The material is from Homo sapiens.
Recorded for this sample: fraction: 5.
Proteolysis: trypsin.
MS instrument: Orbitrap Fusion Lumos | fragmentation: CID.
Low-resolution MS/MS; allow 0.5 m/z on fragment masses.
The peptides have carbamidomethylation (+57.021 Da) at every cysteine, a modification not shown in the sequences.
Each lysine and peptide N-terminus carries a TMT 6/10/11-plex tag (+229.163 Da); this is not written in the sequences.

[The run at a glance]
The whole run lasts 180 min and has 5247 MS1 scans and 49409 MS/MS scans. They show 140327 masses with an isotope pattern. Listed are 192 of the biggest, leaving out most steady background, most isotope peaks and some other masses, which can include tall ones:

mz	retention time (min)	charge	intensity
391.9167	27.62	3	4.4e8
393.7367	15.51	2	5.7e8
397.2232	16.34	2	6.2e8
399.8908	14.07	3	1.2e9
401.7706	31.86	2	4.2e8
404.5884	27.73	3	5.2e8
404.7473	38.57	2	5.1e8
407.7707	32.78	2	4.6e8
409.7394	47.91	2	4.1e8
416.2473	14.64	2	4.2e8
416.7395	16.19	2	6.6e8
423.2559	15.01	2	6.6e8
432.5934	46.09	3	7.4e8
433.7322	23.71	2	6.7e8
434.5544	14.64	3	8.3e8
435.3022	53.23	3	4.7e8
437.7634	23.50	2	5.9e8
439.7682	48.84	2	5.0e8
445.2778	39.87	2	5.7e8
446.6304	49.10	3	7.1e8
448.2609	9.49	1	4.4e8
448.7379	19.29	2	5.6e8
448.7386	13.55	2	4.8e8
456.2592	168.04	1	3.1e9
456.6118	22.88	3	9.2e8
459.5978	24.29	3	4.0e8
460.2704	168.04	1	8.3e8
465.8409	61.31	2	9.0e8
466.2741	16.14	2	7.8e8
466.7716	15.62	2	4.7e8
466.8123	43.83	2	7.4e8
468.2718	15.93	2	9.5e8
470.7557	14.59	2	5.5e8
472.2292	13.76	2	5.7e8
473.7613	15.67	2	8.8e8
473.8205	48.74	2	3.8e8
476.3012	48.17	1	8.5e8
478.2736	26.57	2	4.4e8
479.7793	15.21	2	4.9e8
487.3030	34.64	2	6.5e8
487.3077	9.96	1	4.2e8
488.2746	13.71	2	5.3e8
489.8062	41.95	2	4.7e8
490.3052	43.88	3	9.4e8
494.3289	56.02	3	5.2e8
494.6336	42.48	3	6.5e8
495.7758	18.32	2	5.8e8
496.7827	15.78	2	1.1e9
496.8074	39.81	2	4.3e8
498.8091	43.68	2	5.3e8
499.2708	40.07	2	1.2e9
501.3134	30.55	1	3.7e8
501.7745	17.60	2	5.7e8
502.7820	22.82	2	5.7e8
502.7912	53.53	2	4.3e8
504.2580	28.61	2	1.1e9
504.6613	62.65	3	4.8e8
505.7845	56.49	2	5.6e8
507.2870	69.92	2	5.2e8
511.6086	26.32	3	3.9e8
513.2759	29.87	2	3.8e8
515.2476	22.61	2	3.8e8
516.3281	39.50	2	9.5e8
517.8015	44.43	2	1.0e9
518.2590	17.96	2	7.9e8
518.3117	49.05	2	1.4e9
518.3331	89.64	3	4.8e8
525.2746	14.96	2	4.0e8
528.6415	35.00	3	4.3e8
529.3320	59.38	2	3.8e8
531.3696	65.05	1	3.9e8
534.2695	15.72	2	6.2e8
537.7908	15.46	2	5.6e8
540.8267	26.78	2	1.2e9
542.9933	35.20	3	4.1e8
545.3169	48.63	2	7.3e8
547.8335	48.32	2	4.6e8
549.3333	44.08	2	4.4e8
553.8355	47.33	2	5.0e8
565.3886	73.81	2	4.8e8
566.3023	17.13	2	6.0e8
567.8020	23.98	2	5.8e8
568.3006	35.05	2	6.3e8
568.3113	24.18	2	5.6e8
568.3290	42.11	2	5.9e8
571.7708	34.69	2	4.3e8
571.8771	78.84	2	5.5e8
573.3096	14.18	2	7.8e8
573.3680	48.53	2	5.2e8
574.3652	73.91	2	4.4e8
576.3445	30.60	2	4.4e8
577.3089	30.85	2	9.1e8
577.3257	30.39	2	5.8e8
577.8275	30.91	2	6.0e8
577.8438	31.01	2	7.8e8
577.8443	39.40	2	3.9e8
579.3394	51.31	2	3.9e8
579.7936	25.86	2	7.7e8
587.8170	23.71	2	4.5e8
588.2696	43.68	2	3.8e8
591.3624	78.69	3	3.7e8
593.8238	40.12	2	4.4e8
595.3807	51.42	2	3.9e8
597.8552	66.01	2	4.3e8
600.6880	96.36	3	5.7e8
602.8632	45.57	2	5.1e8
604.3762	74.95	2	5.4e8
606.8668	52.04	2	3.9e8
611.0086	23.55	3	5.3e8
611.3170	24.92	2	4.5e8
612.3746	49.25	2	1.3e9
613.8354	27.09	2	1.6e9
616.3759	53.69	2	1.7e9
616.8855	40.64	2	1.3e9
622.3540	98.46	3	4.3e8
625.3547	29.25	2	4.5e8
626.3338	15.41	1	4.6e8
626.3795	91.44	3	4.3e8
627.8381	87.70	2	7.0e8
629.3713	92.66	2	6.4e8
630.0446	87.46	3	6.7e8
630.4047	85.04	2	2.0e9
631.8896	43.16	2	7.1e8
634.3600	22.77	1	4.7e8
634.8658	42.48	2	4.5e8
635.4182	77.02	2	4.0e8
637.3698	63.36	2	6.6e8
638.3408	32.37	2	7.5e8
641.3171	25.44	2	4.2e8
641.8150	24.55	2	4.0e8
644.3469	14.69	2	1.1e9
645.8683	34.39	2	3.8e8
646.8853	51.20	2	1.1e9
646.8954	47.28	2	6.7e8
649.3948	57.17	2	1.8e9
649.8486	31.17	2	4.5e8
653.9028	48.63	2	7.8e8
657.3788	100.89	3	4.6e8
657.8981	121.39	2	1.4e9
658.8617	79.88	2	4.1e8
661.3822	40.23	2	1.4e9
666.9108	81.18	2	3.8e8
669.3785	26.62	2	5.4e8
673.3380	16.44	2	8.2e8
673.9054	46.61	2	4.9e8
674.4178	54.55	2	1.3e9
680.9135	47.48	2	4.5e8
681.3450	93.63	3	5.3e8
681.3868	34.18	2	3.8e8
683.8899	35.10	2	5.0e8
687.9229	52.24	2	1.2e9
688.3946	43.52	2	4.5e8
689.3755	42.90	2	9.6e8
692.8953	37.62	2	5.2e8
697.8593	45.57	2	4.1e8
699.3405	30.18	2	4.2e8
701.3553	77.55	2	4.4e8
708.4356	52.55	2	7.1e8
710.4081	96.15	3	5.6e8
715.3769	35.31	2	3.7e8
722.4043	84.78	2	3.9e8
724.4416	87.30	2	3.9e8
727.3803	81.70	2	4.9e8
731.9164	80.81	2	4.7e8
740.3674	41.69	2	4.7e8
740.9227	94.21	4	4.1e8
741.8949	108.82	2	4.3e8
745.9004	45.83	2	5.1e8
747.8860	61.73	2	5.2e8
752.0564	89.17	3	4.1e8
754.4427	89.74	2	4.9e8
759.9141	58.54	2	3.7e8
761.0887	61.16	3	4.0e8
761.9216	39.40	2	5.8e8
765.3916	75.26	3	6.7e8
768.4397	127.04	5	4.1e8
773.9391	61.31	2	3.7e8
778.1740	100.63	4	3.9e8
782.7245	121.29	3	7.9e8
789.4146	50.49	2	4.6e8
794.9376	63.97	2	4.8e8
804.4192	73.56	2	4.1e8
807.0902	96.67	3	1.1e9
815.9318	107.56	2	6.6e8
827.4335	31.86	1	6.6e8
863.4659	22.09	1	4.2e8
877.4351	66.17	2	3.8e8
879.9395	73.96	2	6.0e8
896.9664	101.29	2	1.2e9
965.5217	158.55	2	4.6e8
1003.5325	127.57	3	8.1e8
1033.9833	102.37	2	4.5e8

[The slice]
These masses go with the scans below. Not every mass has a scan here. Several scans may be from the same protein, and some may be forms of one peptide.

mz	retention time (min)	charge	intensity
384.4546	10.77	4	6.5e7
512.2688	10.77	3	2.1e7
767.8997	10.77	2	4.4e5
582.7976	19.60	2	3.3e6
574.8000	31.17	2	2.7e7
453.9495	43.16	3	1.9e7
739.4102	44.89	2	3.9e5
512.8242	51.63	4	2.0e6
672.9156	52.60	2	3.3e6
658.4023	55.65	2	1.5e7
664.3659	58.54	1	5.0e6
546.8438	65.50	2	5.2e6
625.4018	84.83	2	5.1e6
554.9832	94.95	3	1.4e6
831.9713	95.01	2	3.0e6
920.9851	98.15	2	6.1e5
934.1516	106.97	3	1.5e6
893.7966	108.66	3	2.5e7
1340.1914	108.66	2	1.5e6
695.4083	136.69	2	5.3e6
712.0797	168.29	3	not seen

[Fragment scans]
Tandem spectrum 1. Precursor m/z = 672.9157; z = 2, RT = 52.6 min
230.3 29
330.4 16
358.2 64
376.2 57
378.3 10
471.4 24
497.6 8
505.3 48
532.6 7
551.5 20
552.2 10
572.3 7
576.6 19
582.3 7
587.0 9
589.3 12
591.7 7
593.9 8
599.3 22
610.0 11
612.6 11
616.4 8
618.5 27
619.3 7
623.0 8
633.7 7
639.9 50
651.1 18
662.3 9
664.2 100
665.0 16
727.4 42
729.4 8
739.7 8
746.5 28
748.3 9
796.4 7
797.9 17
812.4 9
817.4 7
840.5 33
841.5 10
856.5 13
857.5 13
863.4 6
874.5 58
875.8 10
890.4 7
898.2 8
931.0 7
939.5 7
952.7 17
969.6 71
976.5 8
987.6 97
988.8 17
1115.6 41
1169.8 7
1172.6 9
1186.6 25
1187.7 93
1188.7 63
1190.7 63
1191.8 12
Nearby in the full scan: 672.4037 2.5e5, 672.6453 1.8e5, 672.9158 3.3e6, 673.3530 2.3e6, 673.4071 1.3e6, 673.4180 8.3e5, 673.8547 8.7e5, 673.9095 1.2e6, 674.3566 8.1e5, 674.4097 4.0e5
Peak annotations: 330.4: a1, 358.2: b1, 376.2: y1, 471.4: b2, 505.3: y2, 582.3: b3-17, 599.3: b3, 618.5: y3, 664.2: prec-18^2, 727.4: b4, 729.4: y4-17, 746.5: y4, 840.5: b5, 841.5: b5 M+1, 856.5: y5-18, 874.5: y5, 969.6: b6, 987.6: y6, 988.8: y6 M+1
Shortlist:
- QLQQLEK | confident, 99%
From: GRB10-interacting GYF protein 2 (GIGYF2, Q6Y7W6) (or a close relative)

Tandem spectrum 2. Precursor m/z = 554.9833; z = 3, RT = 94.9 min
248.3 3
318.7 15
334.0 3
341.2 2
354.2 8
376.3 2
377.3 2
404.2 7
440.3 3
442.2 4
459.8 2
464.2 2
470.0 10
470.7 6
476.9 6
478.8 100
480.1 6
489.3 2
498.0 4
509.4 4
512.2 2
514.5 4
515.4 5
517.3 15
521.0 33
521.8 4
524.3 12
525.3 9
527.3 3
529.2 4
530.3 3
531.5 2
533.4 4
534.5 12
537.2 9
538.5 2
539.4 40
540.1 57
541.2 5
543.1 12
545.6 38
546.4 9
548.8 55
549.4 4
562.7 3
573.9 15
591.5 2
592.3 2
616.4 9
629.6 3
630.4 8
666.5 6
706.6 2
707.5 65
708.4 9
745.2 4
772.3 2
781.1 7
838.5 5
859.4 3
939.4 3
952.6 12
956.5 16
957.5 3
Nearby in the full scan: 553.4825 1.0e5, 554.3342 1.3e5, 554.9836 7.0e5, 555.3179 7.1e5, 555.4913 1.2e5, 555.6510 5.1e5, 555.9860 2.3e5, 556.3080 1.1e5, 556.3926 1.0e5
Peak annotations: 318.7: b4^2, 354.2: b5^2, 404.2: y3, 459.8: b7^2, 478.8: y8^2, 517.3: y4, 524.3: b8^2, 539.4: b3, 573.9: b9^2, 616.4: y5, 630.4: b10^2, 707.5: b5, 708.4: b5 M+1, 859.4: y7, 956.5: y8, 957.5: y8 M+1
Shortlist:
- VPIPAPNEVLNDR | confident, 99%
From: pre-mRNA 3' end processing protein WDR33 (WDR33, Q9C0J8)

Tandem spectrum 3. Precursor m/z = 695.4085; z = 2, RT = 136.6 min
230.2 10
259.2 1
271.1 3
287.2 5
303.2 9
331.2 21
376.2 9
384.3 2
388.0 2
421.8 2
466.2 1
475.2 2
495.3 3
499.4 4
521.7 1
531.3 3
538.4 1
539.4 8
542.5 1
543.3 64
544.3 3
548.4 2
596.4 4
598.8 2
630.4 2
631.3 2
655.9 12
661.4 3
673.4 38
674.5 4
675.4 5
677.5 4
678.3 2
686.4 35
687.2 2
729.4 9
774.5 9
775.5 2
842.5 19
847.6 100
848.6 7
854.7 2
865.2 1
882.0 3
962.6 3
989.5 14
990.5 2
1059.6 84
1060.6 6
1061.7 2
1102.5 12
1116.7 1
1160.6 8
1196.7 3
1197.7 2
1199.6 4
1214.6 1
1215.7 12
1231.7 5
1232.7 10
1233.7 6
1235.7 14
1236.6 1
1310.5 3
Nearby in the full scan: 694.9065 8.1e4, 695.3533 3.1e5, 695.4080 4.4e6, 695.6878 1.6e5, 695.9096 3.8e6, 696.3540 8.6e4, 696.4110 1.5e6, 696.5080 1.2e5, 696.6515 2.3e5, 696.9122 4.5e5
Peak annotations: 303.2: a1, 331.2: b1, 531.3: y4-17, 543.3: b3, 544.3: b3 M+1, 548.4: y4, 661.4: y5, 686.4: prec-18^2, 729.4: b4, 842.5: b5, 847.6: y6, 848.6: y6 M+1, 962.6: y7, 989.5: b6, 990.5: b6 M+1, 1059.6: y8, 1060.6: y8 M+1, 1102.5: b7, 1215.7: b8
Shortlist:
- TPDWIFLLR | confident, 99%
From: Clathrin heavy chain 1 (CLTC, Q00610) (or a close relative)

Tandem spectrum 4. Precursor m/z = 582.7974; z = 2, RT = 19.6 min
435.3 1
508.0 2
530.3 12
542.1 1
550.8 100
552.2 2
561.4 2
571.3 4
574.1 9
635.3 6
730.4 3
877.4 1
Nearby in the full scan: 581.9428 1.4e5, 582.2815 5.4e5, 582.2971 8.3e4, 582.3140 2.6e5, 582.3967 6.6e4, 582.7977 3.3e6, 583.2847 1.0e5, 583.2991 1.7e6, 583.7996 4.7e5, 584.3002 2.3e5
Peak annotations: 435.3: y3, 530.3: b3, 574.1: prec-18^2, 635.3: y5, 730.4: b5, 877.4: b6
Shortlist:
- EGNAEM[+15.9949]IR | possible, 50%
- GQDAEM[+15.9949]LR | unlikely, 25%

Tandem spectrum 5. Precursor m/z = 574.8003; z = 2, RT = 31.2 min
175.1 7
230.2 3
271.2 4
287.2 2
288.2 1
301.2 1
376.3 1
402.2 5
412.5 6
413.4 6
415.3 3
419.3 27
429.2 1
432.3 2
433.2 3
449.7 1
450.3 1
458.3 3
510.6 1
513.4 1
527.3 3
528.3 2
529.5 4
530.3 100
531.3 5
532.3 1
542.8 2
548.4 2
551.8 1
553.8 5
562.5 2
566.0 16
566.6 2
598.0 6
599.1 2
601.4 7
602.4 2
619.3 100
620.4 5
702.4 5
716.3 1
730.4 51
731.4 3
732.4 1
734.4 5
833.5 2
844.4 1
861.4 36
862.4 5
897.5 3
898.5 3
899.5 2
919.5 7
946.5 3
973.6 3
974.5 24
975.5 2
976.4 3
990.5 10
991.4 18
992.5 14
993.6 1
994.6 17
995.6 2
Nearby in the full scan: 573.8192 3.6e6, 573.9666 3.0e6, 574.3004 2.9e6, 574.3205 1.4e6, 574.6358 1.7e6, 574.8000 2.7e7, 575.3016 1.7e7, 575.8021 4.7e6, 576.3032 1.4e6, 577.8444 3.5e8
Peak annotations: 175.1: y1, 271.2: y2-17, 287.2: b1, 402.2: y3-17, 415.3: b2, 419.3: y3, 530.3: b3, 548.4: y4, 566.0: prec-18^2, 619.3: y5, 620.4: y5 M+1, 702.4: a5, 730.4: b5, 731.4: b5 M+1, 734.4: y6, 861.4: b6, 946.5: a7, 974.5: b7, 975.5: b7 M+1
Shortlist:
- GQDAEMLR | confident, 99%
From: Testis-specific Y-encoded-like protein 1 (TSPYL1, Q9H0U9)

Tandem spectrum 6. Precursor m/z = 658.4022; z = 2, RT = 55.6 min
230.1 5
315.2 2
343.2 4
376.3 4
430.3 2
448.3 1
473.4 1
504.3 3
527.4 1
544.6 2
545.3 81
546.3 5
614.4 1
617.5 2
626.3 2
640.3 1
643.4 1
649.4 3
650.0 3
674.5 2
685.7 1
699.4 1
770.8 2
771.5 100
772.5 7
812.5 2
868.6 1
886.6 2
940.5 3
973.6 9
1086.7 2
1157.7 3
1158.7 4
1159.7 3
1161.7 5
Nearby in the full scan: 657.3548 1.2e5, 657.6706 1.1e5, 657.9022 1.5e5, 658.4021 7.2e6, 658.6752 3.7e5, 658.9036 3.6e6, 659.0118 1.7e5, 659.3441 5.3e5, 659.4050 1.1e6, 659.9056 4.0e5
Peak annotations: 343.2: b1, 376.3: y1, 430.3: b2, 504.3: y2, 527.4: b3-18, 545.3: b3, 546.3: b3 M+1, 617.5: y3, 649.4: prec-18^2, 699.4: b5, 771.5: y5, 772.5: y5 M+1, 812.5: b6, 868.6: y6-18, 886.6: y6, 940.5: b7, 973.6: y7
Shortlist:
- ISDPGLQK | confident, 99%
From: Vinculin (VCL, P18206)

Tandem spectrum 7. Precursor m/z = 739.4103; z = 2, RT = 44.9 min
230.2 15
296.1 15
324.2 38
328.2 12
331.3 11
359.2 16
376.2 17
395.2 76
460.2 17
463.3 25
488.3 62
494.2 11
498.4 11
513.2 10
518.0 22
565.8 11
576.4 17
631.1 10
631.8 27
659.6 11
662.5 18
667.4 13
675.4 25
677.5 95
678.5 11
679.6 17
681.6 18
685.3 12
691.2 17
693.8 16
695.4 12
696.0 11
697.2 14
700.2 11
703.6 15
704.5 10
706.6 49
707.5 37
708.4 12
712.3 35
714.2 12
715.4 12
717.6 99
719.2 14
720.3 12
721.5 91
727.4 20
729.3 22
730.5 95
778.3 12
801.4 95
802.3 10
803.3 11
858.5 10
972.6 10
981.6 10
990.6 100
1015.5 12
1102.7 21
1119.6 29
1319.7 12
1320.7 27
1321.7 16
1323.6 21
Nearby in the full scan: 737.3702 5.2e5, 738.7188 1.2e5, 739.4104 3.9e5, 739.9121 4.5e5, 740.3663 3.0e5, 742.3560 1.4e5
Peak annotations: 331.3: a1, 359.2: b1, 376.2: y1, 460.2: a2, 463.3: y2, 488.3: b2, 576.4: y3, 677.5: y4, 678.5: y4 M+1, 730.5: prec-18^2, 801.4: b5, 802.3: b5 M+1, 972.6: y7-18, 990.6: y7, 1015.5: b7, 1102.7: b8 or y8-17, 1119.6: y8
Shortlist:
- EEPTDTLSK | confident, 99%
From: Zinc finger protein 367 (ZNF367, Q7RTV3)

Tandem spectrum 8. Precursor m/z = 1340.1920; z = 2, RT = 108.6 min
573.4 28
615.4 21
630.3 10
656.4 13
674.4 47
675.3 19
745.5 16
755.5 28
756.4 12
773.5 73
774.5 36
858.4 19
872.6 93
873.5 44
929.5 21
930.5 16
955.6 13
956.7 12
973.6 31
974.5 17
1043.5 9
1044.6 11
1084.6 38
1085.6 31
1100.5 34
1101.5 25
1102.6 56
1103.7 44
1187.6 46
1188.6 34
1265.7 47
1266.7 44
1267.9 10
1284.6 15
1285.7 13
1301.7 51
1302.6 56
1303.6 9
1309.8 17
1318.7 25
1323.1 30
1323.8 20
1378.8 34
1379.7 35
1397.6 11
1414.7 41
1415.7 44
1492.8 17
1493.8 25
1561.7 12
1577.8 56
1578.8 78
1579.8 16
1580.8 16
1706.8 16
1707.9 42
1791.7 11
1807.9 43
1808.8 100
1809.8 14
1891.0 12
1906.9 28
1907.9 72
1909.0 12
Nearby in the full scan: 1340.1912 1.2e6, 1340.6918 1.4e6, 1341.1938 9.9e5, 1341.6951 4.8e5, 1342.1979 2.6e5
Peak annotations: 573.4: b3, 615.4: y6, 656.4: b4-18, 674.4: b4, 675.3: b4 M+1, 745.5: a5, 755.5: b5-18, 756.4: b5-18 M+1, 773.5: b5, 774.5: b5 M+1, 858.4: y8, 872.6: b6, 873.5: b6 M+1, 929.5: y9, 955.6: b7-18, 973.6: b7, 974.5: b7 M+1, 1043.5: y10, 1084.6: b8-18, 1085.6: b8-18 M+1, 1100.5: y11, 1101.5: y11 M+1, 1102.6: b8, 1103.7: b8 M+1, 1187.6: y12, 1188.6: y12 M+1, 1265.7: b9, 1266.7: b9 M+1, 1284.6: y13-17, 1285.7: y13-17 M+1, 1301.7: y13, 1378.8: b10, 1379.7: b10 M+1, 1397.6: y14-17, 1414.7: y14, 1415.7: y14 M+1, 1492.8: b11, 1577.8: y15, 1706.8: y16, 1807.9: y17, 1906.9: y18
Shortlist:
- LTETVVTEYLNSGNANEAVNGVR | confident, 99%
From: Eukaryotic translation initiation factor 4 gamma 2 (EIF4G2, P78344)

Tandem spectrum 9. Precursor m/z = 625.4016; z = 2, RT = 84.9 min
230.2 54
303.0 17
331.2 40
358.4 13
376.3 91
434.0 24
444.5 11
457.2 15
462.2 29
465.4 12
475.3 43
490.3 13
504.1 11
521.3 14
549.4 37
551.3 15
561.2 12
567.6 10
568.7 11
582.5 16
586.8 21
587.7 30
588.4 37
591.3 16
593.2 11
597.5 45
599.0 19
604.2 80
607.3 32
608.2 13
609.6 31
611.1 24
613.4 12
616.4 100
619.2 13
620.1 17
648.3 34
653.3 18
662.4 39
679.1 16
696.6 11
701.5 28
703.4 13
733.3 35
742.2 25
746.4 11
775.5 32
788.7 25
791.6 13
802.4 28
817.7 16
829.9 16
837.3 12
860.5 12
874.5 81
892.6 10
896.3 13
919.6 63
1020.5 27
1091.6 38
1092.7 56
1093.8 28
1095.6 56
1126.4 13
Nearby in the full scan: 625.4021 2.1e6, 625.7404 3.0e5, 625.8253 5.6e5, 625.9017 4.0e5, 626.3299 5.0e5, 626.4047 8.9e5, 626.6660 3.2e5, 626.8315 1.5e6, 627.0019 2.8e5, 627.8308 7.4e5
Peak annotations: 331.2: b1, 376.3: y1, 462.2: b2, 475.3: y2, 521.3: a3, 549.4: b3, 588.4: y3, 616.4: prec-18^2, 662.4: b4, 701.5: y4, 775.5: b5, 874.5: b6, 919.6: y6
Shortlist:
- TMSLLVK | confident, 99%
From: GRB10-interacting GYF protein 2 (GIGYF2, Q6Y7W6)

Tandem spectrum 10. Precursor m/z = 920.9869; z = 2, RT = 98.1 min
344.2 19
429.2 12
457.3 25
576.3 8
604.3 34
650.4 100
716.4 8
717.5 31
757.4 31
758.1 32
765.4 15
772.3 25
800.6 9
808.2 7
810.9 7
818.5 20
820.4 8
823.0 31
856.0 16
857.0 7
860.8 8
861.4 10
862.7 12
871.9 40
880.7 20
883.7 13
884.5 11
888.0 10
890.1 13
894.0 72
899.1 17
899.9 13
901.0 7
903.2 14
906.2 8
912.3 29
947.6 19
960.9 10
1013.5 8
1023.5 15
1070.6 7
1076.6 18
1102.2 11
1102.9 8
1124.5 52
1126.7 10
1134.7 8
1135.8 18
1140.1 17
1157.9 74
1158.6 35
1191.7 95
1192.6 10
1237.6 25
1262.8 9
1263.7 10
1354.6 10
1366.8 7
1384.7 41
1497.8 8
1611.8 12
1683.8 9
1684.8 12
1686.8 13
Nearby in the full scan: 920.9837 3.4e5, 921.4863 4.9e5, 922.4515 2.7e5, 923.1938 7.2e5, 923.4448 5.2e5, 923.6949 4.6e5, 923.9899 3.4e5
Peak annotations: 344.2: b1, 429.2: a2, 457.3: b2, 576.3: a3, 604.3: b3, 650.4: y5, 717.5: b4, 765.4: y6, 800.6: b5-18, 818.5: b5, 912.3: prec-18^2, 947.6: b6, 1023.5: y8, 1076.6: b7, 1124.5: y9, 1191.7: b8, 1192.6: b8 M+1, 1237.6: y10, 1354.6: b9, 1366.8: y11-18, 1384.7: y11, 1497.8: y12
Shortlist:
- NLFITEEDYQALR | confident, 99%
From: Clathrin heavy chain 1 (CLTC, Q00610)

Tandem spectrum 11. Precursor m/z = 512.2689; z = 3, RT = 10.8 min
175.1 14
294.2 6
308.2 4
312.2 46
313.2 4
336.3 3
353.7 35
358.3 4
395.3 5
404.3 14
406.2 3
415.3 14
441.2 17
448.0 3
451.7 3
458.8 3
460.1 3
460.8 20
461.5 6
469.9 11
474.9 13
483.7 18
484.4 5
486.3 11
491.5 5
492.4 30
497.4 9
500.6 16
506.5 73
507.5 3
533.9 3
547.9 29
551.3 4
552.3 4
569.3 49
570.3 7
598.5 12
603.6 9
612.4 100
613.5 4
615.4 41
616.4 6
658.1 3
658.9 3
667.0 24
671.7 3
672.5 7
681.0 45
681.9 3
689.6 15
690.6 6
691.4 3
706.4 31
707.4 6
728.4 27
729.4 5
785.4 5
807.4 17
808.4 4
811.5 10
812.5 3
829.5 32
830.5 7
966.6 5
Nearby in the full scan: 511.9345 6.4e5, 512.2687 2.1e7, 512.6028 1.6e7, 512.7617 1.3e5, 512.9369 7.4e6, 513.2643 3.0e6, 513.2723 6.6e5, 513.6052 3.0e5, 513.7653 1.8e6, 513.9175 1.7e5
Peak annotations: 175.1: y1, 294.2: y2-18, 312.2: y2, 353.7: y5^2, 358.3: b1, 404.3: y6^2, 406.2: b5-18^2, 415.3: b5^2, 441.2: y3, 460.8: y7^2, 474.9: b6-18^2, 483.7: b6^2, 486.3: b2, 506.5: prec-18^3, 547.9: b7^2, 551.3: y4-18, 552.3: y4-17, 569.3: y4, 570.3: y4 M+1, 612.4: b8^2, 615.4: b3, 616.4: b3 M+1, 681.0: b9^2, 706.4: y5, 707.4: y5 M+1, 728.4: b4, 729.4: b4 M+1, 807.4: y6, 808.4: y6 M+1, 811.5: b5-18, 829.5: b5, 830.5: b5 M+1, 966.6: b6
Shortlist:
- QQELTHQEHR | confident, 99%
From: Vinculin (VCL, P18206)

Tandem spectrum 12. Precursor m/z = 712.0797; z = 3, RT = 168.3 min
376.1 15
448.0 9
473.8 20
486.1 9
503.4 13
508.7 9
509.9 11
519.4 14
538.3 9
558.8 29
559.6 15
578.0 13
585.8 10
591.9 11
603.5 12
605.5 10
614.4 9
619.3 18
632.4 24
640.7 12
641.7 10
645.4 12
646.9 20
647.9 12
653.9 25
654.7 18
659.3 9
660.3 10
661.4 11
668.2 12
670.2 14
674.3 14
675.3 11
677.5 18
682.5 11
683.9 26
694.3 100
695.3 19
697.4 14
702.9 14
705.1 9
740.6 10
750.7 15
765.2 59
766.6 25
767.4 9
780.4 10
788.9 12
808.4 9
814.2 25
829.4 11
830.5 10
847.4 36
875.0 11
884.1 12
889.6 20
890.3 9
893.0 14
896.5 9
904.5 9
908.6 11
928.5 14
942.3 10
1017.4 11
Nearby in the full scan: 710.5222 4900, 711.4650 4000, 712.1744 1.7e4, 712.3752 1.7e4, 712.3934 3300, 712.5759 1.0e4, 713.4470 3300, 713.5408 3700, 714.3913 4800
Peak annotations: no ion series assigned
Shortlist: no confident match

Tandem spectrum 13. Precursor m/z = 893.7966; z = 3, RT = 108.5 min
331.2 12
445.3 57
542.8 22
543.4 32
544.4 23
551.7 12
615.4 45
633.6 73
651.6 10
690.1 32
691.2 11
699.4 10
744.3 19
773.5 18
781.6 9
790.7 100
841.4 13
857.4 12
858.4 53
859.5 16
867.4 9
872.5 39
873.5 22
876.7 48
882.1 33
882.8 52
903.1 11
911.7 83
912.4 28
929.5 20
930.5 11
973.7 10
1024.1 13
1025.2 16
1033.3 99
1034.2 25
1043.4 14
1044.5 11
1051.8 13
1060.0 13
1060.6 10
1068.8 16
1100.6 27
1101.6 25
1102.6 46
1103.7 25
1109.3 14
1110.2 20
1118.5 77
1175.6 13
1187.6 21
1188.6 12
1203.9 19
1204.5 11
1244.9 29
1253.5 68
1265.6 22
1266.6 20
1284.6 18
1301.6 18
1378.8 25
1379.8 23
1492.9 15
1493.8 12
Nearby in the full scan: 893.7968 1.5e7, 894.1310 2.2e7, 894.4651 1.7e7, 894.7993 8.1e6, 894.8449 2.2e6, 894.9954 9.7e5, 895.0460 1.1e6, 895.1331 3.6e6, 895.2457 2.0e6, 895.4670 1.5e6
The same neutral mass as scan 8, in a different charge state and at about the same time. Recurring here: that scan's b11, y6, y8, y9, y10, y11, y12 and y13.
Peak annotations: 331.2: y3, 445.3: y4, 544.4: y5, 615.4: y6, 633.6: b9^2, 651.6: y13^2, 690.1: b10^2, 744.3: y7, 773.5: b5, 781.6: b12-18^2, 790.7: b12^2, 841.4: y8-17, 858.4: y8, 859.5: y8 M+1, 872.5: b6, 873.5: b6 M+1, 911.7: b15^2, 912.4: y9-17, 929.5: y9, 930.5: y9 M+1, 973.7: b7, 1024.1: b17-18^2, 1033.3: b17^2, 1043.4: y10, 1044.5: y10 M+1, 1068.8: b18^2, 1100.6: y11, 1102.6: b8, 1103.7: b8 M+1, 1118.5: y21^2 or b19^2, 1175.6: b20^2, 1187.6: y12, 1188.6: y12 M+1, 1203.9: b21^2, 1253.5: b22^2, 1265.6: b9, 1266.6: b9 M+1, 1284.6: y13-17, 1301.6: y13, 1378.8: b10, 1379.8: b10 M+1, 1492.9: b11, 1493.8: b11 M+1
Shortlist:
- LTETVVTEYLNSGNANEAVNGVR | confident, 99%
From: Eukaryotic translation initiation factor 4 gamma 2 (EIF4G2, P78344)

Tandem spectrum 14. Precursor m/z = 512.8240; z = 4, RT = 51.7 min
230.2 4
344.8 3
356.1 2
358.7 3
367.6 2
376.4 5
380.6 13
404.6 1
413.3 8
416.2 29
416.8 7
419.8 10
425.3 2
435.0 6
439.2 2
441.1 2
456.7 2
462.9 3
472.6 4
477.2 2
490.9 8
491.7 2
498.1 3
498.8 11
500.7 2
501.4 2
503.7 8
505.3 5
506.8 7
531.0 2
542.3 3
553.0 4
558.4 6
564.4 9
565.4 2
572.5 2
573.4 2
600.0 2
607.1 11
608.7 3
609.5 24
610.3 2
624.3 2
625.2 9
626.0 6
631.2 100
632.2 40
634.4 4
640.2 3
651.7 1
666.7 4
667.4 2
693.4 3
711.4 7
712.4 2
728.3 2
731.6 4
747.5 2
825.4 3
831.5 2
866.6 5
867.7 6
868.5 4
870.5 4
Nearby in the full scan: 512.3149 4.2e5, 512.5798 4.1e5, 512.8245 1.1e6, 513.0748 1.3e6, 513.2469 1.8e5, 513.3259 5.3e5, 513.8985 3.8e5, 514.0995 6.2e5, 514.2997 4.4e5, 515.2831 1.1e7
Peak annotations: 376.4: y1, 416.2: b3^2, 505.3: y2, 609.5: y6^2, 634.4: y3, 731.6: y8^2, 747.5: y4, 831.5: b3
Shortlist:
- KEDIKLEEK | confident, 99%
From: pre-mRNA 3' end processing protein WDR33 (WDR33, Q9C0J8)

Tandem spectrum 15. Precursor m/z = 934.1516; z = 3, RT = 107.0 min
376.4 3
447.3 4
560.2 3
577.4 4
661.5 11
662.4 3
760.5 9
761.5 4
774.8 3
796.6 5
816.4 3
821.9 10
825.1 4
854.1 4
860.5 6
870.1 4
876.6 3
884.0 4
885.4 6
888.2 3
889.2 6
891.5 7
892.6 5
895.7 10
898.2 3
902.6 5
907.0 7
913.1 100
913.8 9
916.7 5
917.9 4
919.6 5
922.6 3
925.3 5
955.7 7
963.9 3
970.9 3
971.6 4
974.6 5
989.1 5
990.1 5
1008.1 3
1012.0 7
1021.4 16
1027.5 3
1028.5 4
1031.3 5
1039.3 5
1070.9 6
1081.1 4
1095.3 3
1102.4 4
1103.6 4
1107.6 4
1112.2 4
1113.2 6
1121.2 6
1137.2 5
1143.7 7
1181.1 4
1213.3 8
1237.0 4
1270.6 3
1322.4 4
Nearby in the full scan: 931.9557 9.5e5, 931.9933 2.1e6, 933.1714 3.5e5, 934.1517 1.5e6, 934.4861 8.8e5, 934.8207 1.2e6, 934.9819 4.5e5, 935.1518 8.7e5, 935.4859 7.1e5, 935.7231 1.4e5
Peak annotations: 376.4: y1, 447.3: y2, 577.4: b3, 661.5: y4, 760.5: y5, 761.5: y5 M+1, 860.5: b6, 891.5: y6, 892.6: y6 M+1, 913.8: y15-18^2 or y15-17^2, 922.6: y15^2, 955.7: b16^2, 1021.4: b17^2, 1121.2: b19^2, 1143.7: y8, 1213.3: b21^2, 1270.6: b10
Shortlist:
- VTM[+15.9949]PGEPVDVACGVDHMVTLAK | confident, 99%
From: RCC1-like G exchanging factor-like protein (RCC1L, Q96I51)

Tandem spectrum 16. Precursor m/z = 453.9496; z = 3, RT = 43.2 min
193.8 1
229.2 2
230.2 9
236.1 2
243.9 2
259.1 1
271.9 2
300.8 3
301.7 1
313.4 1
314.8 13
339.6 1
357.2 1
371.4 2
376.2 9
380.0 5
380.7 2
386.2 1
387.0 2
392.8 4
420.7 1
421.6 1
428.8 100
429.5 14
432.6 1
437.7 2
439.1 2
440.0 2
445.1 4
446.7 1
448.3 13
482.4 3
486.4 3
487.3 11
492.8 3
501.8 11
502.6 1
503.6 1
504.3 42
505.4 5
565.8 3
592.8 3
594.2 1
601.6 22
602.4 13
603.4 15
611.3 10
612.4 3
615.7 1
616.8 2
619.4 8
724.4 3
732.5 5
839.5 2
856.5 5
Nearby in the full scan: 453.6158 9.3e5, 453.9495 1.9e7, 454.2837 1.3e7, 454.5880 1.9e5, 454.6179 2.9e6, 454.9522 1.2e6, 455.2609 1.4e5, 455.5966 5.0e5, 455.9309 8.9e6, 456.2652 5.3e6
Peak annotations: 314.8: b3^2, 376.2: y1, 428.8: b5^2, 448.3: prec-18^3, 482.4: b2-17, 486.4: y2-18, 487.3: y2-17, 492.8: b6^2, 504.3: y2, 505.4: y2 M+1, 611.3: b3-17, 612.4: b3-17 M+1, 619.4: y3, 724.4: b4-17, 732.5: y4, 856.5: b5
Shortlist:
- RLELDQK | confident, 99%
From: RCC1-like G exchanging factor-like protein (RCC1L, Q96I51)

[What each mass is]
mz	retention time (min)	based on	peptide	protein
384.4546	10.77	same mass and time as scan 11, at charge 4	QQELTHQEHR	VCL
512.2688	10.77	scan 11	QQELTHQEHR	VCL
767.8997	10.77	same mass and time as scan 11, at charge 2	QQELTHQEHR	VCL
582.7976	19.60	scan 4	EGNAEM[+15.9949]IR (only a guess)	-
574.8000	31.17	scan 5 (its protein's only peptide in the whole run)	GQDAEMLR	TSPYL1 (rests on one peptide)
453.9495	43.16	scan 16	RLELDQK	RCC1L
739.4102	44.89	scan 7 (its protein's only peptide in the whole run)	EEPTDTLSK	ZNF367 (rests on one peptide)
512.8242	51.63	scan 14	KEDIKLEEK	WDR33
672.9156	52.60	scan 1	QLQQLEK	GIGYF2 (or a close relative)
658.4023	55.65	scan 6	ISDPGLQK	VCL
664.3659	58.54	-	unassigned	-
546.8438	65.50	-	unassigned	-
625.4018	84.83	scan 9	TMSLLVK	GIGYF2
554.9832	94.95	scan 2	VPIPAPNEVLNDR	WDR33
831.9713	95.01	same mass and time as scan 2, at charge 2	VPIPAPNEVLNDR	WDR33
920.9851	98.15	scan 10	NLFITEEDYQALR	CLTC
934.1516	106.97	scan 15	VTM[+15.9949]PGEPVDVACGVDHMVTLAK	RCC1L
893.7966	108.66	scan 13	LTETVVTEYLNSGNANEAVNGVR	EIF4G2
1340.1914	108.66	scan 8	LTETVVTEYLNSGNANEAVNGVR	EIF4G2
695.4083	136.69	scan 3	TPDWIFLLR	CLTC (or a close relative)
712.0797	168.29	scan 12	unassigned	-

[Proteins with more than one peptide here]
- Scans 1 and 9: 2 peptides of GRB10-interacting GYF protein 2 (GIGYF2, Q6Y7W6). These scans cover residues 564-570 and 725-731 of its 1299 residues. 1 of the peptides could also come from a close relative.
- Scans 2 and 14: 2 peptides of pre-mRNA 3' end processing protein WDR33 (WDR33, Q9C0J8). These scans cover residues 513-534 of its 1336 residues.
- Scans 3 and 10: 2 peptides of Clathrin heavy chain 1 (CLTC, Q00610). These scans cover residues 511-519 and 1469-1481 of its 1675 residues. 1 of the peptides could also come from a close relative.
- Scans 6 and 11: 2 peptides of Vinculin (VCL, P18206). These scans cover residues 179-188 and 808-815 of its 1134 residues.
- Scans 15 and 16: 2 peptides of RCC1-like G exchanging factor-like protein (RCC1L, Q96I51). These scans cover residues 102-108 and 440-461 of its 464 residues.